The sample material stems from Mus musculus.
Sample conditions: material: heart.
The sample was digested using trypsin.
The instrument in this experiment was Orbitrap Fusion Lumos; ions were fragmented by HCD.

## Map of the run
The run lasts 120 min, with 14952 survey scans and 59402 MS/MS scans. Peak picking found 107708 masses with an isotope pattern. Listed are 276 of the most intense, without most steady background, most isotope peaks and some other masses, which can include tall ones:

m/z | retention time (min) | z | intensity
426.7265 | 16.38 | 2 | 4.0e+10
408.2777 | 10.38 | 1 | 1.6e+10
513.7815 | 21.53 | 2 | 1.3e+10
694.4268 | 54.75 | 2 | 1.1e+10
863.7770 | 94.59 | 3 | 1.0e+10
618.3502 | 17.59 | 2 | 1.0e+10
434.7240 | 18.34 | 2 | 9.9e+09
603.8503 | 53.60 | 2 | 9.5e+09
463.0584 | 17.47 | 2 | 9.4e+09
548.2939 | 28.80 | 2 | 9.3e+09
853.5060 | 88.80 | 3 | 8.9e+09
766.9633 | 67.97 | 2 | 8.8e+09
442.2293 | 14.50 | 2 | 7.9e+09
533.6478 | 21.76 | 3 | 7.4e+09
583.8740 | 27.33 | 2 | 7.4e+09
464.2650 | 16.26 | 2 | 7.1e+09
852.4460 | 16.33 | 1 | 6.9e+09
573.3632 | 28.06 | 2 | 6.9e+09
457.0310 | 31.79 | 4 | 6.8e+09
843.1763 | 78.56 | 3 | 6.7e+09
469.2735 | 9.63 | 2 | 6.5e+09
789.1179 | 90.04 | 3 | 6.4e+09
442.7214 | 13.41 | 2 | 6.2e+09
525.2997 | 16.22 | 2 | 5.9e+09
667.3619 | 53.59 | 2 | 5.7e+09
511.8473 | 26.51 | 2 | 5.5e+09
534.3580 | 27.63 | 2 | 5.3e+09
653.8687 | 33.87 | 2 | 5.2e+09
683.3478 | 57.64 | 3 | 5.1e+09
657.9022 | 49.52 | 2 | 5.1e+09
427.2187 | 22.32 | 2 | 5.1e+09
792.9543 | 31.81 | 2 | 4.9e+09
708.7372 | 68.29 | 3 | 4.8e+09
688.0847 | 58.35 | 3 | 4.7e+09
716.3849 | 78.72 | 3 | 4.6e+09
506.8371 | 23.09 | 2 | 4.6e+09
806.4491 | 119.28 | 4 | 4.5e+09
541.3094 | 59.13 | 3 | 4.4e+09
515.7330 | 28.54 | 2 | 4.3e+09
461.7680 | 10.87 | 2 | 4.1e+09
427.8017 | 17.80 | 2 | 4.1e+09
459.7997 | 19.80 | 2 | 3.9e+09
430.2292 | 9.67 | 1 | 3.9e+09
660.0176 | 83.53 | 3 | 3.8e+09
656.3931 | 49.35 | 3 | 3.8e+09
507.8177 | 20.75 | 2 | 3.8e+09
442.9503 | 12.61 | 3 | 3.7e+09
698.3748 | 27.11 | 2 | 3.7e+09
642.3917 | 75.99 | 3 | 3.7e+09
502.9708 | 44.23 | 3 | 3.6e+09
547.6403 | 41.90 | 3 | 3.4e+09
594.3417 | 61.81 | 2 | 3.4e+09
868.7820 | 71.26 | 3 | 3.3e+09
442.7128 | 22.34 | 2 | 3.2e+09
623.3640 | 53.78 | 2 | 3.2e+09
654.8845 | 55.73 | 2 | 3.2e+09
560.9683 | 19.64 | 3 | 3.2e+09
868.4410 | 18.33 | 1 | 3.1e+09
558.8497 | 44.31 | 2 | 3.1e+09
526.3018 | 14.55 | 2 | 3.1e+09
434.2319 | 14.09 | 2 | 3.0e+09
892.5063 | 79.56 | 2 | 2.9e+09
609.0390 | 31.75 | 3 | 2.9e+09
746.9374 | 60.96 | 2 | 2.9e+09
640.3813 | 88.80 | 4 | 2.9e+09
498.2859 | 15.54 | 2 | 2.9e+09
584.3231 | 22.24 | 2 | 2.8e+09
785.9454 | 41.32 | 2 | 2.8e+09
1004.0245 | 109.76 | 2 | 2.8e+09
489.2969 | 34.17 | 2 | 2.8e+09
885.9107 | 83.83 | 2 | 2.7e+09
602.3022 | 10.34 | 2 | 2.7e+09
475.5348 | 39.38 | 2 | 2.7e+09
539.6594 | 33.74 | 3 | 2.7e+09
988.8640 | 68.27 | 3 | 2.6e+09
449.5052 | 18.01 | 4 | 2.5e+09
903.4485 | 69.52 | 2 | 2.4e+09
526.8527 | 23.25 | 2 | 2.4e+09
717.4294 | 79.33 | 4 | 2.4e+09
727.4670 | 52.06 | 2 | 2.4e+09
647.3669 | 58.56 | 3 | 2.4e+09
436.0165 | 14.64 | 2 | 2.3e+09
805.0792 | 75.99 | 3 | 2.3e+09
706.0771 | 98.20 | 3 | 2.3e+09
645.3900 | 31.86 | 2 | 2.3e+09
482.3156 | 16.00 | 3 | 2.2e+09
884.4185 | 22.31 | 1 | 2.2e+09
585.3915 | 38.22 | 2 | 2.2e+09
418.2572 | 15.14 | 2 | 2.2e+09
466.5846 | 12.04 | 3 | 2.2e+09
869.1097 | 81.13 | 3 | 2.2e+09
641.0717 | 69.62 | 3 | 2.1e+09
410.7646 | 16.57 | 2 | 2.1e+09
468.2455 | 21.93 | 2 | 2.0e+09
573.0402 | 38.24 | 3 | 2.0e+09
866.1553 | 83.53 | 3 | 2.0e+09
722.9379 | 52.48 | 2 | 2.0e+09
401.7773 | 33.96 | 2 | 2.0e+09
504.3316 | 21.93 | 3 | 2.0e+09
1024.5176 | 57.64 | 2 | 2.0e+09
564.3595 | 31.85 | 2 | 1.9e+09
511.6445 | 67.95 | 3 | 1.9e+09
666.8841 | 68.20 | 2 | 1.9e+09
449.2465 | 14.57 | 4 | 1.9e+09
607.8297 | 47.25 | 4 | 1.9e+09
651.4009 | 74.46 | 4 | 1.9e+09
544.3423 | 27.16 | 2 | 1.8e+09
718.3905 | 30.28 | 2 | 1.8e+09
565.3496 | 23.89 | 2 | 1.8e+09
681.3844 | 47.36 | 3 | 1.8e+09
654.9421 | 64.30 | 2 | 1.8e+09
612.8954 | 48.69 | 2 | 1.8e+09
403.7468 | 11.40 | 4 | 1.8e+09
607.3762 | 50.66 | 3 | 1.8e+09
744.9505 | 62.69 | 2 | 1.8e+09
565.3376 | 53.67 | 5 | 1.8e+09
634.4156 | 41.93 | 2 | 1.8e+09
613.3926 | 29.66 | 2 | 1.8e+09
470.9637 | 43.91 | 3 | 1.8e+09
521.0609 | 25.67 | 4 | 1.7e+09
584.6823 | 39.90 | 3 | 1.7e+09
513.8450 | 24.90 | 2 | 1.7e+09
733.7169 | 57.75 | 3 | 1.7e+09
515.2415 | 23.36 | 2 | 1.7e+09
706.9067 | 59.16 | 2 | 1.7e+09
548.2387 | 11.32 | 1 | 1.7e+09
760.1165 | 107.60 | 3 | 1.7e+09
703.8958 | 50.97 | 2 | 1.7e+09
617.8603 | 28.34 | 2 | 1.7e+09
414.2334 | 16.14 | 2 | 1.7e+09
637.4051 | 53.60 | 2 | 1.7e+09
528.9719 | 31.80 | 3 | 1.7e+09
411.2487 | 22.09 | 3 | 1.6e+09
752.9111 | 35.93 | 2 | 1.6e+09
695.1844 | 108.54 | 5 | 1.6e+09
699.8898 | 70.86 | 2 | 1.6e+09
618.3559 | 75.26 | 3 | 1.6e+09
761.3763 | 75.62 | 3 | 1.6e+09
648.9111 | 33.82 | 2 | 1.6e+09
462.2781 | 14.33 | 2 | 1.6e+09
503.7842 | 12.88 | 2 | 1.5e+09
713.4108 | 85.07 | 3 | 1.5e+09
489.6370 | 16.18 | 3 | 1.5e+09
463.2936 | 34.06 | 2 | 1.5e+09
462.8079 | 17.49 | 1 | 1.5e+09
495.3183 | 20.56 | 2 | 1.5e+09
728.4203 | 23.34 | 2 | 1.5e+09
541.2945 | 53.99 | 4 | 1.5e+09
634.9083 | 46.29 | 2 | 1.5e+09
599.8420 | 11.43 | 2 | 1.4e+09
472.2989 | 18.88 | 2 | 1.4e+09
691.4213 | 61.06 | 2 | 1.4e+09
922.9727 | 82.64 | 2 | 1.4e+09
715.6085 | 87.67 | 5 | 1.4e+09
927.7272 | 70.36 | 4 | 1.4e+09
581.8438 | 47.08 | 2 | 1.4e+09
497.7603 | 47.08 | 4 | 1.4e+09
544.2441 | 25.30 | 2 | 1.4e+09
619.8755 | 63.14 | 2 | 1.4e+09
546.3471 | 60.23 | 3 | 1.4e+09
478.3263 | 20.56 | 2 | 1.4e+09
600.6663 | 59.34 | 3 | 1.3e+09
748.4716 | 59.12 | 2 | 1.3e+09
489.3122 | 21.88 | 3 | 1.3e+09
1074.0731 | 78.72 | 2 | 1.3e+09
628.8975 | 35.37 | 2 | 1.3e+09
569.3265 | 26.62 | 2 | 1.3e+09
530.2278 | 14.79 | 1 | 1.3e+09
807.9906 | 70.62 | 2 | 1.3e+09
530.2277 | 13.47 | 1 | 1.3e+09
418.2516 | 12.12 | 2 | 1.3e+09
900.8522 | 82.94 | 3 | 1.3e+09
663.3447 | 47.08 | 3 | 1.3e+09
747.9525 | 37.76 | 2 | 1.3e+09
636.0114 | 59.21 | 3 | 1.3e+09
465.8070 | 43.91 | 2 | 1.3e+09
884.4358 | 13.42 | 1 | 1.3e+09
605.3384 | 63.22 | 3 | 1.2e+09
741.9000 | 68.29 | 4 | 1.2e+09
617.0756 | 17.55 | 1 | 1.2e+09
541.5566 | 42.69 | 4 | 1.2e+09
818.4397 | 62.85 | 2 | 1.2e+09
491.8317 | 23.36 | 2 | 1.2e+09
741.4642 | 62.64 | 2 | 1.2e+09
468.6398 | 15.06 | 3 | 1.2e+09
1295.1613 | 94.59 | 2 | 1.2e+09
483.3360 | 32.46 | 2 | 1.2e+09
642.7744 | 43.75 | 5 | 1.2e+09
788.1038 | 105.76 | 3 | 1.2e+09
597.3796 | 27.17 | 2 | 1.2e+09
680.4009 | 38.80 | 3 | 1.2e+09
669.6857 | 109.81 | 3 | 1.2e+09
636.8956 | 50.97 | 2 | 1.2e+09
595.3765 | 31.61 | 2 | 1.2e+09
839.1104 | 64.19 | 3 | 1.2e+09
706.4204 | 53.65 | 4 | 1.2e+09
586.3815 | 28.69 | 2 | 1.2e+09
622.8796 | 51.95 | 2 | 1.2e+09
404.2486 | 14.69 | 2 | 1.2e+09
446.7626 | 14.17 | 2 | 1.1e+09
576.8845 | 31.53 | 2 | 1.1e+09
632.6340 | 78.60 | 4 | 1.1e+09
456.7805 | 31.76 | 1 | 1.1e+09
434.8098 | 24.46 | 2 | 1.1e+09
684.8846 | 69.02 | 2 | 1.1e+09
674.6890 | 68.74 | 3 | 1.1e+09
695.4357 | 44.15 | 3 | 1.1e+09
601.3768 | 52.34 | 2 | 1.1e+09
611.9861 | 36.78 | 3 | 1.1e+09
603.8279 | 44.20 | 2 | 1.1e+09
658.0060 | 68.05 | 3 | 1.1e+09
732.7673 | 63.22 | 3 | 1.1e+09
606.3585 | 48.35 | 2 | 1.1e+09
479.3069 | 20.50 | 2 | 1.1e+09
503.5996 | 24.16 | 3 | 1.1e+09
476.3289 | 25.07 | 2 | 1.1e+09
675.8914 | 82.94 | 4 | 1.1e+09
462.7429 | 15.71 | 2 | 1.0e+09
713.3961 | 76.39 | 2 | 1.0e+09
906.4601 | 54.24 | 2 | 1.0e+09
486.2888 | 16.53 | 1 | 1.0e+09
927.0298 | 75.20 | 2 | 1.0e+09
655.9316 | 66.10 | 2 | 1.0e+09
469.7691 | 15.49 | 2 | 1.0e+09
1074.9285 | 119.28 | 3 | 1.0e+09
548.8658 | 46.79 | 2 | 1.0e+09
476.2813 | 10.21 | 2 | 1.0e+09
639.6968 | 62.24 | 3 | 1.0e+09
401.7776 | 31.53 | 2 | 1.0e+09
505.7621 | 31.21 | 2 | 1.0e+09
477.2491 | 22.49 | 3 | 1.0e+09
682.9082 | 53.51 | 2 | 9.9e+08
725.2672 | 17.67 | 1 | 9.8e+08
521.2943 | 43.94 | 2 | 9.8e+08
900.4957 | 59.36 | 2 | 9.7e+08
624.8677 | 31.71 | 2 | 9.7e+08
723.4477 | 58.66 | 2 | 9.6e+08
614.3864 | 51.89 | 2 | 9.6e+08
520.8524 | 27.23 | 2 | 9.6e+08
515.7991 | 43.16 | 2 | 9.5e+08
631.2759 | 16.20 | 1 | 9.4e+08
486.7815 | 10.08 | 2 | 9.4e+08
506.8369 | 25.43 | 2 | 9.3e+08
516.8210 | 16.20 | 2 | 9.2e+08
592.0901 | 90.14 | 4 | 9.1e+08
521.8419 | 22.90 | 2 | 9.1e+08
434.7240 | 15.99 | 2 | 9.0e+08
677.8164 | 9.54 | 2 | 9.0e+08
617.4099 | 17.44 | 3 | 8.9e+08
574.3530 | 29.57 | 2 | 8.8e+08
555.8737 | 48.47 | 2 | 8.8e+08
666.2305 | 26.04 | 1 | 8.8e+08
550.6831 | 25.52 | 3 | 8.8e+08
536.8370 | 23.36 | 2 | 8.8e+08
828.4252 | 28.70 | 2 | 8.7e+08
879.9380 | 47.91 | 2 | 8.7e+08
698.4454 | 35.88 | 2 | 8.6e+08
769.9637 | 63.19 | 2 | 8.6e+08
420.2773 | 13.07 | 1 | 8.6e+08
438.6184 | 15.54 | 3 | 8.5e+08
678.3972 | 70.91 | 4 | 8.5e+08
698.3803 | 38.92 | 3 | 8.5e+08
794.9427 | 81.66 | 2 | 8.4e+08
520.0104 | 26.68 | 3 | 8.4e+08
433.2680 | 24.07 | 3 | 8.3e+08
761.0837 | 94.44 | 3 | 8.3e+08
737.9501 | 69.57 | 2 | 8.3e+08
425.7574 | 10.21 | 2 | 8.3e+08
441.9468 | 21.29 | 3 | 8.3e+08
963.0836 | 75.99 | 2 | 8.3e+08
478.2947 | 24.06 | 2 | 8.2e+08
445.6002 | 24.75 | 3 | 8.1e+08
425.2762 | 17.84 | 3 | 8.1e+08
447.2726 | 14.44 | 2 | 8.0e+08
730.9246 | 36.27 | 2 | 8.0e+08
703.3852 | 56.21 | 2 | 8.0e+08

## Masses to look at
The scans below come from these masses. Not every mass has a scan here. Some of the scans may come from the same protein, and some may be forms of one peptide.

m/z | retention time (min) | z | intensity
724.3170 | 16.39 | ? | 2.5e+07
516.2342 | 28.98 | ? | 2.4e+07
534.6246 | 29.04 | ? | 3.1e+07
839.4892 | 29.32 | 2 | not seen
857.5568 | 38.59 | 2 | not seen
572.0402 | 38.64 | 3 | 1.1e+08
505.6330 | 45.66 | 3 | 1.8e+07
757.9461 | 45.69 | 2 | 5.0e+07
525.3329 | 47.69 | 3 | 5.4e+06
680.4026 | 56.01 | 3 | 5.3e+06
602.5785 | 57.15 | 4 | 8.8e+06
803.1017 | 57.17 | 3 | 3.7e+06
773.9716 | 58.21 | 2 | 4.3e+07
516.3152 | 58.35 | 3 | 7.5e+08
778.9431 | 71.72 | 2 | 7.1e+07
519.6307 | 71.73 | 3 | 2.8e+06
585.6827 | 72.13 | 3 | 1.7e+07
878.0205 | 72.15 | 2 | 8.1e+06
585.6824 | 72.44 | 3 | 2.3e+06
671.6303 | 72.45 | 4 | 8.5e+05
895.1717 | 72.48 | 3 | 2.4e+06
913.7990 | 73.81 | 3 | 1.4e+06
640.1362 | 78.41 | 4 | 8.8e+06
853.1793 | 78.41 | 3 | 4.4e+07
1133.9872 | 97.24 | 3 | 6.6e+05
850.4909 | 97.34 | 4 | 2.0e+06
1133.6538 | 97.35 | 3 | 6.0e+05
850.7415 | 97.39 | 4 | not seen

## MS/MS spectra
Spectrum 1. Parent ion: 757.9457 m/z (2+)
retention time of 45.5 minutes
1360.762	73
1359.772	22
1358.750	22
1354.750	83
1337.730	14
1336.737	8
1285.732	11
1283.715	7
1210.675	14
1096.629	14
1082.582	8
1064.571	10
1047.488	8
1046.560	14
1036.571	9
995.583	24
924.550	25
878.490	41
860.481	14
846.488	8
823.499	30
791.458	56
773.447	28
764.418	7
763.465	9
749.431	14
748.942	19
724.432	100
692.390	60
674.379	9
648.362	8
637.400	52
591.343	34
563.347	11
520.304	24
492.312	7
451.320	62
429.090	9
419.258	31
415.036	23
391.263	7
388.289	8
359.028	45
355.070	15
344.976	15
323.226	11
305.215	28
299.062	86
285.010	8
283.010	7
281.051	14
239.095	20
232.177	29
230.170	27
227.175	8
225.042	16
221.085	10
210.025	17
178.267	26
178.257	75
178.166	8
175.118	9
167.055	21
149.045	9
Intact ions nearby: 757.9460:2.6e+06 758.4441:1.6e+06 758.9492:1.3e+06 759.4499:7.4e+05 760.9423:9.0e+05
Matched peaks: 305.215 = intact tag; 391.263 = a(1)+; 419.258 = b(1)+; 451.320 = y(1)+; 492.312 = a(2)+; 520.304 = b(2)+; 563.347 = a(3)+; 591.343 = b(3)+; 637.400 = y(2)+; 674.379 = b(4)-H2O+; 692.390 = b(4)+; 724.432 = y(3)+; 748.942 = p-H2O++; 749.431 = p-NH3++; 763.465 = a(5)+; 773.447 = b(5)-H2O+; 791.458 = b(5)+; 823.499 = y(4)+; 860.481 = b(6)-H2O+; 878.490 = b(6)+; 924.550 = y(5)+; 995.583 = y(6)+; 1036.571 = a(7)+; 1046.560 = b(7)-H2O+; 1064.571 = b(7)+; 1096.629 = y(7)+
Proposed peptide: (+304.21)-NTATVSWK(+304.21)
Confidence: very strong
Competing matches: none
From: Titin (Ttn, A2ASS6)

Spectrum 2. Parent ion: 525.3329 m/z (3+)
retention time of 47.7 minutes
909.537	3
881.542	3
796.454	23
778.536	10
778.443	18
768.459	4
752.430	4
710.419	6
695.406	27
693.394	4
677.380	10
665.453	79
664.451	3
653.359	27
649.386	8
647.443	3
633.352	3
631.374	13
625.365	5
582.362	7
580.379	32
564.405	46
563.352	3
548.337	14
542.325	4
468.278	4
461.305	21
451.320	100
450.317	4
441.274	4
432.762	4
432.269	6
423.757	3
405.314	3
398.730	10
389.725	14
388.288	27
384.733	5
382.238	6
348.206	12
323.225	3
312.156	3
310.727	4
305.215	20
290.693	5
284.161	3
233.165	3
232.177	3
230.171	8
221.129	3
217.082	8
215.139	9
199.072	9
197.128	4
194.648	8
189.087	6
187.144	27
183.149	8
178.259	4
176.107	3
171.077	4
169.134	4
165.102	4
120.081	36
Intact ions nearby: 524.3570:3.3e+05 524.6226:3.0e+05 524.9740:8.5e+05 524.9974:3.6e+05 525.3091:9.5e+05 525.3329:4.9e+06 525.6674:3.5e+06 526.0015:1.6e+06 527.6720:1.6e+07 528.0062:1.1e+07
Matched peaks: 120.081 = imm(F); 187.144 = int. TI-CO; 189.087 = int. DT-CO; 197.128 = int. TI-H2O; 199.072 = int. DT-H2O; 215.139 = int. TI; 217.082 = int. DT; 290.693 = b(2)++; 305.215 = intact tag; 348.206 = b(3)++; 389.725 = b(4)-H2O++; 398.730 = b(4)++; 451.320 = y(1)+; 548.337 = int. K(+304.21)D; 563.352 = b(2)-NH3+; 564.405 = y(2)+; 580.379 = b(2)+; 631.374 = int. K(+304.21)DT-H2O; 647.443 = y(3)-H2O+; 649.386 = int. K(+304.21)DT; 665.453 = y(3)+; 695.406 = b(3)+; 768.459 = a(4)+; 778.443 = b(4)-H2O+; 778.536 = y(4)+; 796.454 = b(4)+; 881.542 = a(5)+; 909.537 = b(5)+
Proposed peptide: FK(+304.21)DTITLK(+304.21)
Confidence: very strong
Competing matches: none
From: Titin (Ttn, A2ASS6)

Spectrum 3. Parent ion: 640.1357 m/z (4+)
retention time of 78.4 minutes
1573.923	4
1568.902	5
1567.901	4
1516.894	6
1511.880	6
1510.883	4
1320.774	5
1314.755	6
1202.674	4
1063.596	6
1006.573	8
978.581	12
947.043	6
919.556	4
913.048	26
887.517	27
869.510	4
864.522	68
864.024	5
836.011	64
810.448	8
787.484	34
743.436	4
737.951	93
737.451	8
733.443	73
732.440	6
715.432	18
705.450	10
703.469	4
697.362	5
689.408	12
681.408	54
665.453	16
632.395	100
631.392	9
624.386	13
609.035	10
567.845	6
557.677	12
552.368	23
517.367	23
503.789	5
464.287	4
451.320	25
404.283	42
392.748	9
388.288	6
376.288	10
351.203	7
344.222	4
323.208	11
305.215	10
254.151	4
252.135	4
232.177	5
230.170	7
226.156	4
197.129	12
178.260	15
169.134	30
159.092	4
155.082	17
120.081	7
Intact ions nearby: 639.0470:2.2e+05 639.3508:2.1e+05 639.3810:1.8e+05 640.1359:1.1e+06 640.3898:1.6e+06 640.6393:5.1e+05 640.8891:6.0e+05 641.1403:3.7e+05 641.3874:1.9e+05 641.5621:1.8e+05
Matched peaks: 155.082 = int. PG; 169.134 = int. PV-CO; 197.129 = int. PV; 252.135 = int. PGP; 254.151 = int. GPV; 305.215 = intact tag; 351.203 = int. PGPV; 376.288 = a(1)+; 404.283 = b(1)+; 451.320 = y(1)+; 464.287 = int. PGPVL; 517.367 = b(2)+; 552.368 = y(2)+; 557.677 = y(12)+++; 567.845 = y(7)++; 609.035 = y(14)+++; 624.386 = y(8)++; 632.395 = b(3)+; 665.453 = y(3)+; 681.408 = y(9)++; 705.450 = a(4)+; 715.432 = b(4)-H2O+; 733.443 = b(4)+; 737.951 = y(10)++; 787.484 = y(11)++; 836.011 = y(12)++; 864.522 = y(13)++; 869.510 = b(6)-H2O+; 887.517 = b(6)+; 913.048 = y(14)++; 947.043 = b(15)++; 978.581 = y(6)+
Proposed peptide: (+304.21)-VLDTPGPVLNLRPTDITK(+304.21)
Confidence: very strong
Competing matches: none
From: Titin (Ttn, A2ASS6)

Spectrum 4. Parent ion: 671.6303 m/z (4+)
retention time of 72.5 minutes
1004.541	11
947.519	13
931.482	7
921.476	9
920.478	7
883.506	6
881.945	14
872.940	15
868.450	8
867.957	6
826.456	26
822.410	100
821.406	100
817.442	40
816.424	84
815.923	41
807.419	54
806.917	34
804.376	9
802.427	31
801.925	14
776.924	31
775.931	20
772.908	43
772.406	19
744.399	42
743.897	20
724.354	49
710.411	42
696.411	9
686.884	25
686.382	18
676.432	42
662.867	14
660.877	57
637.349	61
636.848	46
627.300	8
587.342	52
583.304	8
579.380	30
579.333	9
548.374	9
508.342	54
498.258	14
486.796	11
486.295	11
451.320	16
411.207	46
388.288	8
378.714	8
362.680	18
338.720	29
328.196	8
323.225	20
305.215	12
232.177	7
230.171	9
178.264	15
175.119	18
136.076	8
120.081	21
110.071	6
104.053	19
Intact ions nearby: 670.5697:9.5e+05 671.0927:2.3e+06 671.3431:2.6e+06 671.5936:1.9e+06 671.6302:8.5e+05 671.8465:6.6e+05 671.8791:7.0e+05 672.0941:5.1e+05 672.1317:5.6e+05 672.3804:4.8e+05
Matched peaks: 104.053 = imm(M); 120.081 = imm(F); 136.076 = imm(Y); 305.215 = intact tag; 338.720 = y(4)++; 451.320 = y(1)+; 508.342 = y(2)+; 579.380 = y(3)+; 583.304 = b(2)+; 587.342 = b(5)++; 660.877 = b(6)++; 676.432 = y(4)+; 710.411 = b(7)++; 775.931 = b(8)++; 817.442 = b(9)-H2O++; 826.456 = b(9)++; 947.519 = b(11)++; 1004.541 = b(12)++
Proposed peptide: (+304.21)-YDTGK(+304.21)FVMTIENPAGK(+304.21)
Confidence: very strong
Competing matches: none
From: Titin (Ttn, A2ASS6)

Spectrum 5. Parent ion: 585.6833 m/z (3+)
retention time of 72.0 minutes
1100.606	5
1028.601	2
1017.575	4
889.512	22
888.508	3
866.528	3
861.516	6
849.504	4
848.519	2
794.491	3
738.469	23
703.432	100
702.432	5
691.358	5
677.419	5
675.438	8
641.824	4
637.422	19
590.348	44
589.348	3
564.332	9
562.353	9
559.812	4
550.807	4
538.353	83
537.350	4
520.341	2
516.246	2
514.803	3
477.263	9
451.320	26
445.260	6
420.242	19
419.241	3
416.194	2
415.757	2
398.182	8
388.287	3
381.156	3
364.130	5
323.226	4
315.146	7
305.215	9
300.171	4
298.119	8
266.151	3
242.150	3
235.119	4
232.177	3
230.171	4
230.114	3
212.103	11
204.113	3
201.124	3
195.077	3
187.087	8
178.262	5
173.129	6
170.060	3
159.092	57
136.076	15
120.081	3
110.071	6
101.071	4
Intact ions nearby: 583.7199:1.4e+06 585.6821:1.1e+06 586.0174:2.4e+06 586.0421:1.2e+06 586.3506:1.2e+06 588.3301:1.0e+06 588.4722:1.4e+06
Matched peaks: 101.071 = imm(Q); 159.092 = imm(W); 173.129 = int. TV-CO; 201.124 = int. TV; 212.103 = int. QT-H2O; 230.114 = int. QT; 300.171 = int. LW; 305.215 = intact tag; 315.146 = int. WQ; 398.182 = int. WQT-H2O; 416.194 = int. WQT; 420.242 = b(1)+; 451.320 = y(1)+; 477.263 = b(2)+; 520.341 = y(2)-H2O+; 538.353 = y(2)+; 562.353 = a(3)+; 590.348 = b(3)+; 637.422 = y(3)+; 675.438 = a(4)+; 703.432 = b(4)+; 738.469 = y(4)+; 848.519 = y(5)-H2O+; 849.504 = y(5)-NH3+; 861.516 = a(5)+; 866.528 = y(5)+; 889.512 = b(5)+; 1017.575 = b(6)+; 1100.606 = b(7)-H2O+
Proposed peptide: (+304.21)-N(+0.98)GILWQTVSK(+304.21)
Confidence: very strong
Competing matches: none
From: Titin (Ttn, A2ASS6)

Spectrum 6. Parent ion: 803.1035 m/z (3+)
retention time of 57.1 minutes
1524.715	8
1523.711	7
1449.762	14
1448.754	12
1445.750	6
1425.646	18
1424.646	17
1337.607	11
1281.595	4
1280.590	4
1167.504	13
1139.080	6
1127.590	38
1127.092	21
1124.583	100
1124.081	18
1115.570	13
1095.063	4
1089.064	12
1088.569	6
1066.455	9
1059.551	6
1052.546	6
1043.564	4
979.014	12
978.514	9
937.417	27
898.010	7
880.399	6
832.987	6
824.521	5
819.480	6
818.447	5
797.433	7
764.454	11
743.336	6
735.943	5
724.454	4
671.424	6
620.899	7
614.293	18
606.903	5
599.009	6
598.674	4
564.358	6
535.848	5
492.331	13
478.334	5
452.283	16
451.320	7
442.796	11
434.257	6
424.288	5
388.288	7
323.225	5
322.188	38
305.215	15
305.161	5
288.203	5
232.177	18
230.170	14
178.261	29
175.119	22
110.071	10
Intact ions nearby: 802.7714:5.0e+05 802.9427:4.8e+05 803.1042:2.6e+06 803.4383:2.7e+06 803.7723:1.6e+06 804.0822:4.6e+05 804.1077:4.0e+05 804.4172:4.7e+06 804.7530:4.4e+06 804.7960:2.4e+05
Matched peaks: 110.071 = imm(H); 175.119 = y(1)+; 305.161 = y(2)-NH3+; 305.215 = intact tag; 322.188 = y(2)+; 424.288 = a(1)+; 442.796 = b(2)++; 452.283 = b(1)+; 492.331 = b(3)++; 535.848 = b(4)++; 564.358 = b(5)++; 614.293 = y(4)+; 620.899 = b(6)++; 671.424 = b(7)++; 735.943 = b(8)++; 743.336 = y(5)+; 764.454 = b(9)++; 797.433 = p-NH3+++; 832.987 = b(10)++; 880.399 = y(6)+; 937.417 = y(7)+; 978.514 = y(14)++; 979.014 = y(14)++ 13C; 1043.564 = b(13)++; 1066.455 = y(8)+; 1167.504 = y(9)+; 1280.590 = y(10)+; 1281.595 = y(10)+ 13C; 1337.607 = y(11)+; 1424.646 = y(12)+; 1425.646 = y(12)+ 13C; 1523.711 = y(13)+; 1524.715 = y(13)+ 13C
Proposed peptide: (+304.21)-FK(+304.21)VSGLTEGHEYEFR
Confidence: very strong
Competing matches: none
From: Titin (Ttn, A2ASS6)

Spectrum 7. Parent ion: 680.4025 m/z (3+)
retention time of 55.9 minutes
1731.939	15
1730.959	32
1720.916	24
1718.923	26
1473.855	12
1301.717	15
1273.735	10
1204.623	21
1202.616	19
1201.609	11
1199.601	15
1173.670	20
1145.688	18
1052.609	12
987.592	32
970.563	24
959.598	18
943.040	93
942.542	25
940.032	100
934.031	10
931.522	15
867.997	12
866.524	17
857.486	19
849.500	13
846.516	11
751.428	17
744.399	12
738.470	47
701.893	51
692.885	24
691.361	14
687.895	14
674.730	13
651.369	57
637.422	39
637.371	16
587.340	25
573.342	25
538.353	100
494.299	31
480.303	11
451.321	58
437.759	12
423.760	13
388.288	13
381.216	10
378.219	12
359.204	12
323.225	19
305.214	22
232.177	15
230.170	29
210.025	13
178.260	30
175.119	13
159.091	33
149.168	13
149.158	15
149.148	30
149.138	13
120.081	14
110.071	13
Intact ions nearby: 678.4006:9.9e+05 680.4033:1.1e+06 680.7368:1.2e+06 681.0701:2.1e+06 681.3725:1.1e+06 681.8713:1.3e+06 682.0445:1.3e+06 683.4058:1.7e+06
Against scan 5, this peptide measures about 284.16 Da heavier. Recurring here: scan 5's y(1)+, y(2)+, y(3)+, y(4)+ and y(5)+. Moved by the same mass: scan 5's b(4)+ to 987.592 (b(6)+ here), b(5)+ to 1173.670 (b(7)+ here).
Matched peaks: 159.091 = imm(W); 305.214 = intact tag; 381.216 = b(4)++; 437.759 = b(5)++; 451.321 = y(1)+; 494.299 = b(6)++; 538.353 = y(2)+; 587.340 = b(7)++; 637.422 = y(3)+; 651.369 = b(8)++; 674.730 = p-NH3+++; 692.885 = b(9)-H2O++; 701.893 = b(9)++; 738.470 = y(4)+; 744.399 = b(4)-NH3+; 751.428 = b(10)++; 849.500 = y(5)-NH3+; 857.486 = b(5)-NH3+; 866.524 = y(5)+; 959.598 = a(6)+; 970.563 = b(6)-NH3+; 987.592 = b(6)+; 1052.609 = y(6)+; 1173.670 = b(7)+
Proposed peptide: (+304.21)-ERNGILWQTVSK(+304.21)
Confidence: very strong
Competing matches: none
From: Titin (Ttn, A2ASS6)

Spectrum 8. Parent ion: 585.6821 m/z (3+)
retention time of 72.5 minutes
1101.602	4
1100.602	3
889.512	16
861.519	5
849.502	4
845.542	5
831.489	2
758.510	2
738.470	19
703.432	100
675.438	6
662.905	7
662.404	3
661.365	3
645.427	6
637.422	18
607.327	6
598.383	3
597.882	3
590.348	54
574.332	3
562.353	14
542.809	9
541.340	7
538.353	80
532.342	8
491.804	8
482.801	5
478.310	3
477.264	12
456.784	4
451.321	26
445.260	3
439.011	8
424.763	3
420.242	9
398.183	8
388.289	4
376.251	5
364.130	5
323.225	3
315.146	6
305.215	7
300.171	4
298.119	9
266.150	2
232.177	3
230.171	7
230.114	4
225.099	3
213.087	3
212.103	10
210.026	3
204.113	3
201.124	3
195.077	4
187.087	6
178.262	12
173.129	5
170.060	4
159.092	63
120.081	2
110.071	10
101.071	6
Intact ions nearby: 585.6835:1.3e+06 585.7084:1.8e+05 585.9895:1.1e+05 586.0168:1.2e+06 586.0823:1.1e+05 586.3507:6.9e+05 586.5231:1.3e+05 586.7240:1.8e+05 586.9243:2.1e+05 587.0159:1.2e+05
The same precursor as scan 5. Shared peaks include that scan's b(2)+, b(3)+, b(4)+, b(5)+, y(1)+, y(2)+, y(3)+ and y(4)+.
Matched peaks: 101.071 = imm(Q); 159.092 = imm(W); 173.129 = int. TV-CO; 201.124 = int. TV; 212.103 = int. QT-H2O; 230.114 = int. QT; 300.171 = int. LW; 305.215 = intact tag; 315.146 = int. WQ; 420.242 = b(1)+; 424.763 = y(5)-H2O++; 451.321 = y(1)+; 477.264 = b(2)+; 538.353 = y(2)+; 562.353 = a(3)+; 590.348 = b(3)+; 637.422 = y(3)+; 675.438 = a(4)+; 703.432 = b(4)+; 738.470 = y(4)+; 849.502 = y(5)-NH3+; 861.519 = a(5)+; 889.512 = b(5)+; 1100.602 = b(7)-H2O+; 1101.602 = b(7)-NH3+
Proposed peptide: (+304.21)-N(+0.98)GILWQTVSK(+304.21)
Confidence: very strong
Competing matches: none
From: Titin (Ttn, A2ASS6)

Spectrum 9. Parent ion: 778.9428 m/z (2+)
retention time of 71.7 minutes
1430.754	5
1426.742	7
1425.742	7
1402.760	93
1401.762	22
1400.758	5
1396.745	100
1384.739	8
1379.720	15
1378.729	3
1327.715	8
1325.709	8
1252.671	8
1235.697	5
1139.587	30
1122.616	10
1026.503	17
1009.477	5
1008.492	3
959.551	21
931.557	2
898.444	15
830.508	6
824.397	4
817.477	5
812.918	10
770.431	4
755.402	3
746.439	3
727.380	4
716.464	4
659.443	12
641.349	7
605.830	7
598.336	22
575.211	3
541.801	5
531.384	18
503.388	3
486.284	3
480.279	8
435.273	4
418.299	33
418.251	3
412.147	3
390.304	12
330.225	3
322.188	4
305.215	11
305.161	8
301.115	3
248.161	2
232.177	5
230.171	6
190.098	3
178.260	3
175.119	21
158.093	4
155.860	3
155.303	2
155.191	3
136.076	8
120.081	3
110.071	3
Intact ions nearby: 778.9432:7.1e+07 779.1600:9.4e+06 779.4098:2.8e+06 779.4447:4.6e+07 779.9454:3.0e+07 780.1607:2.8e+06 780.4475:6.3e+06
Matched peaks: 120.081 = imm(F); 136.076 = imm(Y); 158.093 = y(1)-NH3+; 175.119 = y(1)+; 301.115 = int. GNE; 305.161 = y(2)-NH3+; 305.215 = intact tag; 322.188 = y(2)+; 390.304 = a(1)+; 418.299 = b(1)+; 435.273 = y(3)+; 503.388 = a(2)+; 531.384 = b(2)+; 598.336 = y(4)+; 659.443 = b(3)+; 716.464 = b(4)+; 727.380 = y(5)+; 770.431 = p-NH3++; 824.397 = y(6)-NH3+; 830.508 = b(5)+; 898.444 = y(7)+; 931.557 = a(6)+; 959.551 = b(6)+; 1008.492 = y(8)-H2O+; 1009.477 = y(8)-NH3+; 1026.503 = y(8)+; 1122.616 = b(7)+; 1139.587 = y(9)+; 1235.697 = b(8)+
Proposed peptide: (+304.21)-LIQGNEYLFR
Confidence: very strong
Competing matches: none
From: Titin (Ttn, A2ASS6)

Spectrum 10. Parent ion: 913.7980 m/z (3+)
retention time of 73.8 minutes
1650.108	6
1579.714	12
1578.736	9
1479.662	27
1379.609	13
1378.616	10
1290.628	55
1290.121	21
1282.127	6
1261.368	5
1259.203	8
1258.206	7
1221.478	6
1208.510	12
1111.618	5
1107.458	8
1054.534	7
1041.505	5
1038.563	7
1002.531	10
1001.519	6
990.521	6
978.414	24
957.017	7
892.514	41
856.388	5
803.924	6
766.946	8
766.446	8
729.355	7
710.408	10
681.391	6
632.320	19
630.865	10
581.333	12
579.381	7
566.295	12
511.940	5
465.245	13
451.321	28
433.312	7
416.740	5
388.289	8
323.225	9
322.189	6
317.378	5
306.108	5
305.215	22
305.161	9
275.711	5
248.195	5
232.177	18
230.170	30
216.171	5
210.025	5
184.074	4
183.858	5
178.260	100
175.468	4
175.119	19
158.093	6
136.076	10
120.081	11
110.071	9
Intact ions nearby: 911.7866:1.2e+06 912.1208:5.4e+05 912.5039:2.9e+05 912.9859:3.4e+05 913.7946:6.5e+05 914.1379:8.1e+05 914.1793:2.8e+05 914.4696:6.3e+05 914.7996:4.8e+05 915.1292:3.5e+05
Matched peaks: 120.081 = imm(F); 136.076 = imm(Y); 158.093 = y(1)-NH3+; 175.119 = y(1)+; 305.161 = y(2)-NH3+; 305.215 = intact tag; 322.189 = y(2)+; 465.245 = b(1)+; 566.295 = b(2)+; 581.333 = b(4)++; 630.865 = b(5)++; 632.320 = y(4)+; 681.391 = b(6)++; 729.355 = b(3)+; 766.446 = b(8)++; 766.946 = b(8)++ 13C; 978.414 = y(7)+; 1054.534 = b(13)++; 1107.458 = y(8)+; 1208.510 = y(9)+; 1378.616 = y(11)+; 1379.609 = y(11)+ 13C; 1479.662 = y(12)+; 1578.736 = y(13)+
Proposed peptide: (+304.21)-C(+57.02)TYK(+304.21)VTGLTEGC(+57.02)EYFFR
Confidence: very strong
Competing matches: none
From: Titin (Ttn, A2ASS6)

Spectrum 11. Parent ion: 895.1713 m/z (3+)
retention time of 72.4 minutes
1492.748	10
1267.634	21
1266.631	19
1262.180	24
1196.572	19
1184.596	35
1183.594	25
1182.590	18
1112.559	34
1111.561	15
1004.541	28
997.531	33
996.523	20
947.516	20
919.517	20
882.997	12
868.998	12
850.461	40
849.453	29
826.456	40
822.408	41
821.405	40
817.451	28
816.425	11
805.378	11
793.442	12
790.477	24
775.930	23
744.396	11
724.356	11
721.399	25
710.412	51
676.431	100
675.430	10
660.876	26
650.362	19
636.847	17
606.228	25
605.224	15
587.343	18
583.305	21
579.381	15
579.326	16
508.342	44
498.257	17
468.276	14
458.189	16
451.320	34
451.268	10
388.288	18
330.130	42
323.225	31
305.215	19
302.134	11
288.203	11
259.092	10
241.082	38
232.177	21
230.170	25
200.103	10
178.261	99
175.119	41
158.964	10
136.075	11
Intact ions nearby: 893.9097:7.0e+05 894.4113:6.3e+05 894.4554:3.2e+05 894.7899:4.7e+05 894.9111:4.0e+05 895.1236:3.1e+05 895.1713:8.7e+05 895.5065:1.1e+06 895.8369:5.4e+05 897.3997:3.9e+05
The same neutral mass as scan 4, at another charge and at about the same time. The peaks in common include scan 4's b(8)++, b(9)++, b(11)++, b(12)++, y(1)+, y(2)+, y(3)+ and y(4)+.
Matched peaks: 136.075 = imm(Y); 305.215 = intact tag; 451.320 = y(1)+; 468.276 = b(1)+; 508.342 = y(2)+; 579.381 = y(3)+; 583.305 = b(2)+; 587.343 = b(5)++; 660.876 = b(6)++; 676.431 = y(4)+; 710.412 = b(7)++; 775.930 = b(8)++; 790.477 = y(5)+; 817.451 = b(9)-H2O++; 826.456 = b(9)++; 882.997 = b(10)++; 919.517 = y(6)+; 947.516 = b(11)++; 1004.541 = b(12)++
Proposed peptide: (+304.21)-YDTGK(+304.21)FVMTIENPAGK(+304.21)
Confidence: very strong
Competing matches: none
From: Titin (Ttn, A2ASS6)

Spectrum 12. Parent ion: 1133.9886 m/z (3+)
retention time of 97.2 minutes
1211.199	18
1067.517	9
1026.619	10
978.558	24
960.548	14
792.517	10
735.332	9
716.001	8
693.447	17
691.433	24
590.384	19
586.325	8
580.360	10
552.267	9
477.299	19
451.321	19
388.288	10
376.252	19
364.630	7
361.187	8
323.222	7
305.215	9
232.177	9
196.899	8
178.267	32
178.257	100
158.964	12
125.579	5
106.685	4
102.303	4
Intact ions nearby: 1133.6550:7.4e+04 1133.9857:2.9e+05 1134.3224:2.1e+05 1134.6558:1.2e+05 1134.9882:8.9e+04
Matched peaks: 305.215 = intact tag; 376.252 = b(1)+; 451.321 = y(1)+; 477.299 = b(2)+; 552.267 = int. PPLED; 580.360 = y(2)+; 590.384 = b(3)+; 691.433 = b(4)+; 693.447 = y(3)+; 792.517 = y(4)+; 960.548 = b(6)-H2O+; 978.558 = b(6)+; 1026.619 = y(6)+; 1211.199 = y(17)++
Proposed peptide: (+304.21)-ATLTWTPPLEDGGSPIK(+304.21)AYVLEK(+304.21) selected as M+1
Confidence: strong
Competing matches: none
From: Titin (Ttn, A2ASS6)

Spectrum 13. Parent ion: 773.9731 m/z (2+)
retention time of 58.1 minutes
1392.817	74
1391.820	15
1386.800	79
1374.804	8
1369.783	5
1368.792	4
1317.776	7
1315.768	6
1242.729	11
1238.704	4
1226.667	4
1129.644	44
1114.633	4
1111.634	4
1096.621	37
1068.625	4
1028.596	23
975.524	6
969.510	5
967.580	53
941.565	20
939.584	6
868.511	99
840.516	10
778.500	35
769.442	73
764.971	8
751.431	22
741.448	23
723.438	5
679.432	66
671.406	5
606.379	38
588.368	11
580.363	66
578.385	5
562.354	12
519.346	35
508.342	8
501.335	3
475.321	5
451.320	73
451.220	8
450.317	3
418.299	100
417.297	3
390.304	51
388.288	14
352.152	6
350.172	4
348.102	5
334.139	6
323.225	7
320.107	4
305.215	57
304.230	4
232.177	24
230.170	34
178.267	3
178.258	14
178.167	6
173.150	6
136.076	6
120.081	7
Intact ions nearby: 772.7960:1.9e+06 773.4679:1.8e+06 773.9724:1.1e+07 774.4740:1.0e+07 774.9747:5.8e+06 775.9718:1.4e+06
Matched peaks: 136.076 = imm(Y); 305.215 = intact tag; 334.139 = int. TSY-H2O; 350.172 = int. SYV; 352.152 = int. TSY; 390.304 = a(1)+; 418.299 = b(1)+; 451.220 = int. TSYV; 451.320 = y(1)+; 501.335 = b(2)-H2O+; 519.346 = b(2)+; 562.354 = y(2)-H2O+; 578.385 = a(3)+; 580.363 = y(2)+; 588.368 = b(3)-H2O+; 606.379 = b(3)+; 679.432 = y(3)+; 741.448 = a(4)+; 751.431 = b(4)-H2O+; 764.971 = p-H2O++; 769.442 = b(4)+; 778.500 = y(4)+; 840.516 = a(5)+; 868.511 = b(5)+; 939.584 = a(6)+; 941.565 = y(5)+; 967.580 = b(6)+; 1028.596 = y(6)+; 1068.625 = a(7)+; 1096.621 = b(7)+; 1111.634 = y(7)-H2O+; 1129.644 = y(7)+
Proposed peptide: (+304.21)-ITSYVVEK(+304.21)
Confidence: very strong
Competing matches: none
From: Titin (Ttn, A2ASS6)

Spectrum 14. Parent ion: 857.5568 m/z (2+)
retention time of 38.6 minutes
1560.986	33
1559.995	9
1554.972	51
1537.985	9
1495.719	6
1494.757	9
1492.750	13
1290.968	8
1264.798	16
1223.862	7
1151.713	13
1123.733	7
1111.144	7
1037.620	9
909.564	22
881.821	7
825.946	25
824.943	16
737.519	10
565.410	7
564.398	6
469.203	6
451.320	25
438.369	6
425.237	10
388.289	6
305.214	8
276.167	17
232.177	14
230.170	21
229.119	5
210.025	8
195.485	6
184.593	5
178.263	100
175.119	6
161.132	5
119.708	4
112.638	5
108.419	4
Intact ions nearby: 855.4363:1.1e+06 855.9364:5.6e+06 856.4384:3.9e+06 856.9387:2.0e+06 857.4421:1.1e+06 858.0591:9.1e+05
Matched peaks: 305.214 = intact tag; 451.320 = y(1)+; 564.398 = y(2)+; 737.519 = b(1)+; 909.564 = b(3)+; 1037.620 = b(4)+
Proposed peptide: (+304.21)-K(+304.21)GDQILK(+304.21)
Confidence: strong
Competing matches: none
From: Titin (Ttn, A2ASS6)

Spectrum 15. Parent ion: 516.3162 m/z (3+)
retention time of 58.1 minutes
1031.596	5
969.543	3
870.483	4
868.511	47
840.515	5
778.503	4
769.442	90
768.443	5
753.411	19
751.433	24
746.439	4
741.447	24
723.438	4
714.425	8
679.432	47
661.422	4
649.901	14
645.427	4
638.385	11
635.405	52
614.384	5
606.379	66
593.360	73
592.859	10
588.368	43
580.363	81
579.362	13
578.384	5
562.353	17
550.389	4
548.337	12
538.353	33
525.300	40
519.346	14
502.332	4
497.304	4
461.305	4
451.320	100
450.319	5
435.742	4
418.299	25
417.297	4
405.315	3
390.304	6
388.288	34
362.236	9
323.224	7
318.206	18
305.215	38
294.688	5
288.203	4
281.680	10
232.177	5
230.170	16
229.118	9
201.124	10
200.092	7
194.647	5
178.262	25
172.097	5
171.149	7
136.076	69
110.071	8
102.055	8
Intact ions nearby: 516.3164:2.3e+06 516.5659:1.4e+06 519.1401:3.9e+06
The same neutral mass as scan 13, in a different charge state and at about the same time. Shared peaks include that scan's b(2)+, b(3)+, b(4)+, b(5)+, y(1)+, y(2)+, y(3)+ and y(4)+.
Matched peaks: 102.055 = imm(E); 136.076 = imm(Y); 201.124 = int. VE-CO; 229.118 = int. VE; 281.680 = y(2)-H2O++; 305.215 = intact tag; 390.304 = a(1)+; 418.299 = b(1)+; 451.320 = y(1)+; 519.346 = b(2)+; 562.353 = y(2)-H2O+; 578.384 = a(3)+; 580.363 = y(2)+; 588.368 = b(3)-H2O+; 606.379 = b(3)+; 661.422 = y(3)-H2O+; 679.432 = y(3)+; 741.447 = a(4)+; 751.433 = b(4)-H2O+; 769.442 = b(4)+; 778.503 = y(4)+; 840.515 = a(5)+; 868.511 = b(5)+
Proposed peptide: (+304.21)-ITSYVVEK(+304.21)
Confidence: very strong
Competing matches: none
From: Titin (Ttn, A2ASS6)

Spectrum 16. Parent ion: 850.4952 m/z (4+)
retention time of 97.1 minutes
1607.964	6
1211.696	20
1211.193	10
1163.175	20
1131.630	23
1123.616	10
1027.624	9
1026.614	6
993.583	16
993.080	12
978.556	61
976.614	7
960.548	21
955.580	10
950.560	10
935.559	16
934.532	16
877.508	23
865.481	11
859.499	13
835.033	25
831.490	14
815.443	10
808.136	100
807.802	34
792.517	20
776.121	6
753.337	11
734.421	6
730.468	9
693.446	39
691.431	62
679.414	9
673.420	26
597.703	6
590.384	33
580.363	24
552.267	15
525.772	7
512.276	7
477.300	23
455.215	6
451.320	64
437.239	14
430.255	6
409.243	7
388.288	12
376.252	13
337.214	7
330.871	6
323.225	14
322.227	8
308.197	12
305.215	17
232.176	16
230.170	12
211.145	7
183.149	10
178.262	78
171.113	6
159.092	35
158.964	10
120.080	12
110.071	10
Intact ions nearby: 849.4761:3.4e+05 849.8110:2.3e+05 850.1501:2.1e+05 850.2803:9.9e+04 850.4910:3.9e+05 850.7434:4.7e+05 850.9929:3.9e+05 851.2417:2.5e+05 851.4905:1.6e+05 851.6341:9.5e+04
Matched peaks: 159.092 = imm(W); 183.149 = int. PL-CO; 211.145 = int. PL; 305.215 = intact tag; 308.197 = int. PPL; 376.252 = b(1)+; 409.243 = int. TPPL; 437.239 = int. PPLE; 451.320 = y(1)+; 455.215 = int. PLED; 477.300 = b(2)+; 552.267 = int. PPLED; 580.363 = y(2)+; 590.384 = b(3)+; 673.420 = b(4)-H2O+; 691.431 = b(4)+; 693.446 = y(3)+; 792.517 = y(4)+; 807.802 = y(17)+++; 835.033 = y(9)++; 859.499 = b(5)-H2O+; 877.508 = b(5)+; 935.559 = y(12)++; 950.560 = a(6)+; 955.580 = y(5)+; 960.548 = b(6)-H2O+; 976.614 = int. PIK(+304.21)AYV; 978.556 = b(6)+; 993.080 = y(13)++; 993.583 = y(13)++ 13C; 1026.614 = y(6)+; 1211.193 = y(17)++; 1211.696 = y(17)++ 13C
Proposed peptide: (+304.21)-ATLTWTPPLEDGGSPIK(+304.21)AYVLEK(+304.21)
Confidence: very strong
Competing matches: none
From: Titin (Ttn, A2ASS6)

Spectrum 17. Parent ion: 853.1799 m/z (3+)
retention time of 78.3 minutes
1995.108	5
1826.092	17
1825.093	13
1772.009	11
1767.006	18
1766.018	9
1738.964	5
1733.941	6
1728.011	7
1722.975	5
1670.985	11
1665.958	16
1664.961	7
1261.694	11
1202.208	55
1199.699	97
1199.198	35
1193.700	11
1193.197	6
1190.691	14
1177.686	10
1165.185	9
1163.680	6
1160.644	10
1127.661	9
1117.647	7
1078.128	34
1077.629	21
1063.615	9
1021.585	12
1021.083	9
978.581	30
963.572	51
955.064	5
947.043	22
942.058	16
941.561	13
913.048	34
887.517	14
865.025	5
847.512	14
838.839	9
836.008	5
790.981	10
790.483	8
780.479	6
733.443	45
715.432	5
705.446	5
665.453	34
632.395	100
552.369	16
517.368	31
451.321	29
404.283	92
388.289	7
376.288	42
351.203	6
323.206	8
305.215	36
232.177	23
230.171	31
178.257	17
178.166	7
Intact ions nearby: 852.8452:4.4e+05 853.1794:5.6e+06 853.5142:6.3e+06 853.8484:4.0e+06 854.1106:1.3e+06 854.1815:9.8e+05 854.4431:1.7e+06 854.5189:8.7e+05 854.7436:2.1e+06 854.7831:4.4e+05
The same neutral mass as scan 3, at another charge and at about the same time. Shared peaks include that scan's b(6)+, b(15)++, y(1)+, y(2)+, y(3)+, y(6)+, y(12)++ and y(14)++.
Matched peaks: 305.215 = intact tag; 351.203 = int. PGPV; 376.288 = a(1)+; 404.283 = b(1)+; 451.321 = y(1)+; 517.368 = b(2)+; 552.369 = y(2)+; 632.395 = b(3)+; 665.453 = y(3)+; 705.446 = a(4)+; 715.432 = b(4)-H2O+; 733.443 = b(4)+; 780.479 = y(4)+; 790.483 = b(12)++; 790.981 = b(12)++ 13C; 836.008 = y(12)++; 847.512 = p-NH3+++; 887.517 = b(6)+; 913.048 = y(14)++; 947.043 = b(15)++; 955.064 = y(15)-NH3++; 963.572 = y(15)++; 978.581 = y(6)+; 1021.083 = y(16)++; 1021.585 = y(16)++ 13C; 1077.629 = y(17)++; 1078.128 = y(17)++ 13C; 1117.647 = y(7)-NH3+; 1825.093 = y(14)+; 1826.092 = y(14)+ 13C
Proposed peptide: (+304.21)-VLDTPGPVLNLRPTDITK(+304.21)
Confidence: very strong
Competing matches: none
From: Titin (Ttn, A2ASS6)

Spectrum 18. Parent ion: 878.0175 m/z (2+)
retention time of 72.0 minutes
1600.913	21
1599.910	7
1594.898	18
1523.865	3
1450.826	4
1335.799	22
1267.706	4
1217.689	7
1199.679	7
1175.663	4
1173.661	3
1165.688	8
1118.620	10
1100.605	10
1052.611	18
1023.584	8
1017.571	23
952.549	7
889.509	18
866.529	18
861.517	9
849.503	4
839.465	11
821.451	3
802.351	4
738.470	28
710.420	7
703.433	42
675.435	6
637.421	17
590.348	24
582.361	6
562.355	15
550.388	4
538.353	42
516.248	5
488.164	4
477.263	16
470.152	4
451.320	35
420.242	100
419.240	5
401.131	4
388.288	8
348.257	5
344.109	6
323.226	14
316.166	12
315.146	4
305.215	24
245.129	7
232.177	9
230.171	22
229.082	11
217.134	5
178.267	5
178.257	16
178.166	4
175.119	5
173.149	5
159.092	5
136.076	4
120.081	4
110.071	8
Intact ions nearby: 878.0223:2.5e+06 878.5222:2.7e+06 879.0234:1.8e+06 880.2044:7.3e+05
The same neutral mass as scan 8, in a different charge state and at about the same time. The peaks in common include that scan's b(2)+, b(3)+, b(4)+, b(5)+, y(1)+, y(2)+, y(3)+ and y(4)+.
Matched peaks: 159.092 = imm(W); 305.215 = intact tag; 315.146 = int. WQ; 420.242 = b(1)+; 451.320 = y(1)+; 477.263 = b(2)+; 538.353 = y(2)+; 562.355 = a(3)+; 590.348 = b(3)+; 637.421 = y(3)+; 675.435 = a(4)+; 703.433 = b(4)+; 738.470 = y(4)+; 849.503 = y(5)-NH3+; 861.517 = a(5)+; 866.529 = y(5)+; 889.509 = b(5)+; 1017.571 = b(6)+; 1052.611 = y(6)+; 1100.605 = b(7)-H2O+; 1118.620 = b(7)+; 1165.688 = y(7)+; 1199.679 = b(8)-H2O+; 1217.689 = b(8)+; 1335.799 = y(9)+
Proposed peptide: (+304.21)-N(+0.98)GILWQTVSK(+304.21)
Confidence: very strong
Competing matches: none
From: Titin (Ttn, A2ASS6)

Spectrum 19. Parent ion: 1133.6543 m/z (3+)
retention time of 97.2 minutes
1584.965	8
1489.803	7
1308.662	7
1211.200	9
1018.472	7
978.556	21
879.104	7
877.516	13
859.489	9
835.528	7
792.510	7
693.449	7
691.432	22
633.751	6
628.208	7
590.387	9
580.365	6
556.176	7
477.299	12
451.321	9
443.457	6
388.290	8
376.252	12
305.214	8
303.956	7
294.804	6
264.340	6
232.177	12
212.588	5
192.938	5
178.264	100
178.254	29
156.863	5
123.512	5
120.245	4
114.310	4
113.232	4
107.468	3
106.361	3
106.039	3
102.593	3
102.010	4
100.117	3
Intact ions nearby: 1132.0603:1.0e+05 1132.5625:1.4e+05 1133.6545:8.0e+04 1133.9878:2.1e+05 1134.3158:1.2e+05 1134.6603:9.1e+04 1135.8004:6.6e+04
The same neutral mass as scan 16, at another charge and at about the same time. Shared peaks include scan 16's b(4)+, b(5)+, b(6)+, y(1)+, y(2)+, y(3)+, y(4)+ and y(17)++.
Matched peaks: 305.214 = intact tag; 376.252 = b(1)+; 451.321 = y(1)+; 477.299 = b(2)+; 580.365 = y(2)+; 590.387 = b(3)+; 691.432 = b(4)+; 693.449 = y(3)+; 792.510 = y(4)+; 859.489 = b(5)-H2O+; 877.516 = b(5)+; 978.556 = b(6)+; 1211.200 = y(17)++
Proposed peptide: (+304.21)-ATLTWTPPLEDGGSPIK(+304.21)AYVLEK(+304.21)
Confidence: strong
Competing matches: none
From: Titin (Ttn, A2ASS6)

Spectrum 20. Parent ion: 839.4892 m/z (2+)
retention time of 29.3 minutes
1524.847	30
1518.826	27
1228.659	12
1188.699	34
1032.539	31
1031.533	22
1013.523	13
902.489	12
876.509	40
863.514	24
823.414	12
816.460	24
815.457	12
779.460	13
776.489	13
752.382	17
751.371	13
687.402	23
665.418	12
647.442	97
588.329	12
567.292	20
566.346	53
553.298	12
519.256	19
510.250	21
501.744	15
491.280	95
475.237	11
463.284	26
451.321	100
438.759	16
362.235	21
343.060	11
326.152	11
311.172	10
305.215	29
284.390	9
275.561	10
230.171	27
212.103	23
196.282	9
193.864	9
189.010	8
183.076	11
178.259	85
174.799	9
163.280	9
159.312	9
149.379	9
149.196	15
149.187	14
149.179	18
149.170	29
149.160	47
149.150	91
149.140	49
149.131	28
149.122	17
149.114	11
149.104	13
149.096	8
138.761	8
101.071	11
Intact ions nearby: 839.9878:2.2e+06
Matched peaks: 101.071 = imm(Q); 305.215 = intact tag; 362.235 = b(1)+; 451.321 = y(1)+; 463.284 = a(2)+; 491.280 = b(2)+; 588.329 = b(3)+; 647.442 = y(3)+; 687.402 = b(4)+; 776.489 = y(4)+; 815.457 = b(5)+; 863.514 = y(5)+; 902.489 = b(6)+; 1013.523 = b(7)-H2O+; 1031.533 = b(7)+
Proposed peptide: (+304.21)-GEPVQSEPVK(+304.21)
Confidence: very strong
Competing matches: none
From: Titin (Ttn, A2ASS6)

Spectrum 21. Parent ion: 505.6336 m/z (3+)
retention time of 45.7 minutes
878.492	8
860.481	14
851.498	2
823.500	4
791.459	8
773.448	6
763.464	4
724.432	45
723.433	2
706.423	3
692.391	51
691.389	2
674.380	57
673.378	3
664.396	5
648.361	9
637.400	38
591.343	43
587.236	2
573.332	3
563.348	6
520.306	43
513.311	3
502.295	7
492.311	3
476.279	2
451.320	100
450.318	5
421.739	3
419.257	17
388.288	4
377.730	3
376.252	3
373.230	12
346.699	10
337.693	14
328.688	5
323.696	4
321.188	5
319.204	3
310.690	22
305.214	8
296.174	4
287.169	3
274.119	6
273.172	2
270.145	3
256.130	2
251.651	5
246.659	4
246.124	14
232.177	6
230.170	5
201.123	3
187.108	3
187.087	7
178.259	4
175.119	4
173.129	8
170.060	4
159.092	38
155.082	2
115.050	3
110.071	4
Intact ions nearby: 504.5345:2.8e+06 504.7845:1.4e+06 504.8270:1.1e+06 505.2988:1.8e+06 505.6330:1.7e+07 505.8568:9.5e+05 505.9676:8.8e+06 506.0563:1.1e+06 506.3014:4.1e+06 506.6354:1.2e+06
The same neutral mass as scan 1, at another charge and at about the same time. Shared peaks include that scan's b(3)+, b(4)+, b(5)+, b(6)+, y(1)+, y(2)+, y(3)+ and y(4)+.
Matched peaks: 159.092 = imm(W); 173.129 = int. TV-CO; 187.108 = int. VS; 201.123 = int. TV; 246.124 = int. SW-CO; 274.119 = int. SW; 305.214 = intact tag; 310.690 = y(2)-NH3++; 319.204 = y(2)++; 419.257 = b(1)+; 451.320 = y(1)+; 492.311 = a(2)+; 502.295 = b(2)-H2O+; 520.306 = b(2)+; 563.348 = a(3)+; 573.332 = b(3)-H2O+; 591.343 = b(3)+; 637.400 = y(2)+; 664.396 = a(4)+; 674.380 = b(4)-H2O+; 692.391 = b(4)+; 706.423 = y(3)-H2O+; 724.432 = y(3)+; 763.464 = a(5)+; 773.448 = b(5)-H2O+; 791.459 = b(5)+; 823.500 = y(4)+; 860.481 = b(6)-H2O+; 878.492 = b(6)+
Proposed peptide: (+304.21)-NTATVSWK(+304.21)
Confidence: very strong
Competing matches: none
From: Titin (Ttn, A2ASS6)

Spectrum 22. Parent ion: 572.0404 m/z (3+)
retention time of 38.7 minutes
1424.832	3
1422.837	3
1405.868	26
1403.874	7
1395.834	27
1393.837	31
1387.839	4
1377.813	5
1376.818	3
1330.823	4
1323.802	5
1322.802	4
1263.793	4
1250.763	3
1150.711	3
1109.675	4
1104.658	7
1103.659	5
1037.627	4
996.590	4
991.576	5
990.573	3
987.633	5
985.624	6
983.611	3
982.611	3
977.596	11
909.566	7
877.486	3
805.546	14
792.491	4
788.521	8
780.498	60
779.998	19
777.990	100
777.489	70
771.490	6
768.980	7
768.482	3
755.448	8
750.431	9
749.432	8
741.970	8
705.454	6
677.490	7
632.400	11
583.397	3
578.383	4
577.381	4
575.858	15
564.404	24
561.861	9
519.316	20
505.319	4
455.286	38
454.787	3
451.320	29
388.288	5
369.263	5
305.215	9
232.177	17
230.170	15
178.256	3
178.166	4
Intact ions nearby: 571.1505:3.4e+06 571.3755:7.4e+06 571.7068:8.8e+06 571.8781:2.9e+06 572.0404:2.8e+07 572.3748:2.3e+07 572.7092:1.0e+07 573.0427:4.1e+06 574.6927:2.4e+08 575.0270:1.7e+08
The same neutral mass as scan 14, in a different charge state and at about the same time. Recurring here: scan 14's b(3)+, b(4)+, y(1)+ and y(2)+.
Matched peaks: 305.215 = intact tag; 369.263 = b(1)++; 451.320 = y(1)+; 455.286 = b(3)++; 519.316 = b(4)++; 564.404 = y(2)+; 575.858 = b(5)++; 632.400 = b(6)++; 677.490 = y(3)+; 788.521 = y(4)-NH3+; 805.546 = y(4)+; 909.566 = b(3)+; 977.596 = y(6)+; 1037.627 = b(4)+; 1150.711 = b(5)+; 1263.793 = b(6)+
Proposed peptide: (+304.21)-K(+304.21)GDQILK(+304.21)
Confidence: very strong
Competing matches: none
From: Titin (Ttn, A2ASS6)

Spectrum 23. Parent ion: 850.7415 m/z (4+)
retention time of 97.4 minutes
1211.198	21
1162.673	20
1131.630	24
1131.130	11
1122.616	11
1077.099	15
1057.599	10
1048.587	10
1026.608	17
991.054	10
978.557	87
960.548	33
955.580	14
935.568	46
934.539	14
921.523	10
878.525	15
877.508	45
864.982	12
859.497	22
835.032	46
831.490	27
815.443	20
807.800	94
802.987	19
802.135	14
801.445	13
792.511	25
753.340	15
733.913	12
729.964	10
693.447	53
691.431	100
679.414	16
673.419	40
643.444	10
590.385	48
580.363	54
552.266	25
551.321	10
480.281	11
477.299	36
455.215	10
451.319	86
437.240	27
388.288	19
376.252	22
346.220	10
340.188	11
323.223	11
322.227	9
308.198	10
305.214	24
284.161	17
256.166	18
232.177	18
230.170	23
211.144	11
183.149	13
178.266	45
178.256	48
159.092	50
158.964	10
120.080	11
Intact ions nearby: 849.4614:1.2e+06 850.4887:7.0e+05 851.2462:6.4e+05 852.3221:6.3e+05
Matched peaks: 159.092 = imm(W); 183.149 = int. PL-CO; 211.144 = int. PL; 305.214 = intact tag; 308.198 = int. PPL; 340.188 = int. PLE; 376.252 = b(1)+; 437.240 = int. PPLE; 451.319 = y(1)+; 455.215 = int. PLED; 477.299 = b(2)+; 552.266 = int. PPLED; 580.363 = y(2)+; 590.385 = b(3)+; 643.444 = int. PIK(+304.21); 673.419 = b(4)-H2O+; 691.431 = b(4)+; 693.447 = y(3)+; 729.964 = y(7)++; 792.511 = y(4)+; 807.800 = y(17)+++; 835.032 = y(9)++; 859.497 = b(5)-H2O+; 877.508 = b(5)+; 935.568 = y(12)++; 955.580 = y(5)+; 960.548 = b(6)-H2O+; 978.557 = b(6)+; 1026.608 = y(6)+; 1057.599 = y(14)++; 1162.673 = y(16)++; 1211.198 = y(17)++
Proposed peptide: (+304.21)-ATLTWTPPLEDGGSPIK(+304.21)AYVLEK(+304.21) selected as M+1
Confidence: very strong
Competing matches: none
From: Titin (Ttn, A2ASS6)

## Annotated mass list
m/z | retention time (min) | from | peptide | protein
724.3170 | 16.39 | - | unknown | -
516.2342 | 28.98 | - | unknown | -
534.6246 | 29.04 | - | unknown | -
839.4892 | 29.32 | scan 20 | (+304.21)-GEPVQSEPVK(+304.21) | Ttn
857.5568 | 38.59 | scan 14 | (+304.21)-K(+304.21)GDQILK(+304.21) | Ttn
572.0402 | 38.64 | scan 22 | (+304.21)-K(+304.21)GDQILK(+304.21) | Ttn
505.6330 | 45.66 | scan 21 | (+304.21)-NTATVSWK(+304.21) | Ttn
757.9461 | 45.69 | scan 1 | (+304.21)-NTATVSWK(+304.21) | Ttn
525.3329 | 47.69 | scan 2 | FK(+304.21)DTITLK(+304.21) | Ttn
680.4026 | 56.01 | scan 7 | (+304.21)-ERNGILWQTVSK(+304.21) | Ttn
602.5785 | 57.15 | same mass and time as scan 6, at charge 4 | (+304.21)-FK(+304.21)VSGLTEGHEYEFR | Ttn
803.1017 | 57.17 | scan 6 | (+304.21)-FK(+304.21)VSGLTEGHEYEFR | Ttn
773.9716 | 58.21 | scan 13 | (+304.21)-ITSYVVEK(+304.21) | Ttn
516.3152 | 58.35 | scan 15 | (+304.21)-ITSYVVEK(+304.21) | Ttn
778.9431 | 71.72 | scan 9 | (+304.21)-LIQGNEYLFR | Ttn
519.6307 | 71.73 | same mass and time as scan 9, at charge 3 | (+304.21)-LIQGNEYLFR | Ttn
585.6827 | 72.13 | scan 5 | (+304.21)-N(+0.98)GILWQTVSK(+304.21) | Ttn
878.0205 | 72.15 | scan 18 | (+304.21)-N(+0.98)GILWQTVSK(+304.21) | Ttn
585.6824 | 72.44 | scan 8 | (+304.21)-N(+0.98)GILWQTVSK(+304.21) | Ttn
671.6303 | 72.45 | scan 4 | (+304.21)-YDTGK(+304.21)FVMTIENPAGK(+304.21) | Ttn
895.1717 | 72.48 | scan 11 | (+304.21)-YDTGK(+304.21)FVMTIENPAGK(+304.21) | Ttn
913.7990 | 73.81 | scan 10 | (+304.21)-C(+57.02)TYK(+304.21)VTGLTEGC(+57.02)EYFFR | Ttn
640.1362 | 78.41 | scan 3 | (+304.21)-VLDTPGPVLNLRPTDITK(+304.21) | Ttn
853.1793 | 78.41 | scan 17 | (+304.21)-VLDTPGPVLNLRPTDITK(+304.21) | Ttn
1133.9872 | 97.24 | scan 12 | (+304.21)-ATLTWTPPLEDGGSPIK(+304.21)AYVLEK(+304.21) selected as M+1 | Ttn
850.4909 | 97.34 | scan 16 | (+304.21)-ATLTWTPPLEDGGSPIK(+304.21)AYVLEK(+304.21) | Ttn
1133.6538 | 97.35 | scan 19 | (+304.21)-ATLTWTPPLEDGGSPIK(+304.21)AYVLEK(+304.21) | Ttn
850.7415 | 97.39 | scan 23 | (+304.21)-ATLTWTPPLEDGGSPIK(+304.21)AYVLEK(+304.21) selected as M+1 | Ttn

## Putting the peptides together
- Scans 1, 2, 3, 4, 5, 6, 7, 8, 9, 10, 11, 12, 13, 14, 15, 16, 17, 18, 19, 20, 21, 22 and 23: 13 peptides of Titin (Ttn, A2ASS6). These scans cover residues 22278-22300, 22325-22334, 22344-22353, 22375-22382, 22629-22644, 22653-22670, 22713-22729, 22890-22896, 23088-23099, 23177-23184, 23256-23263 and 23503-23517 of its 35213 residues.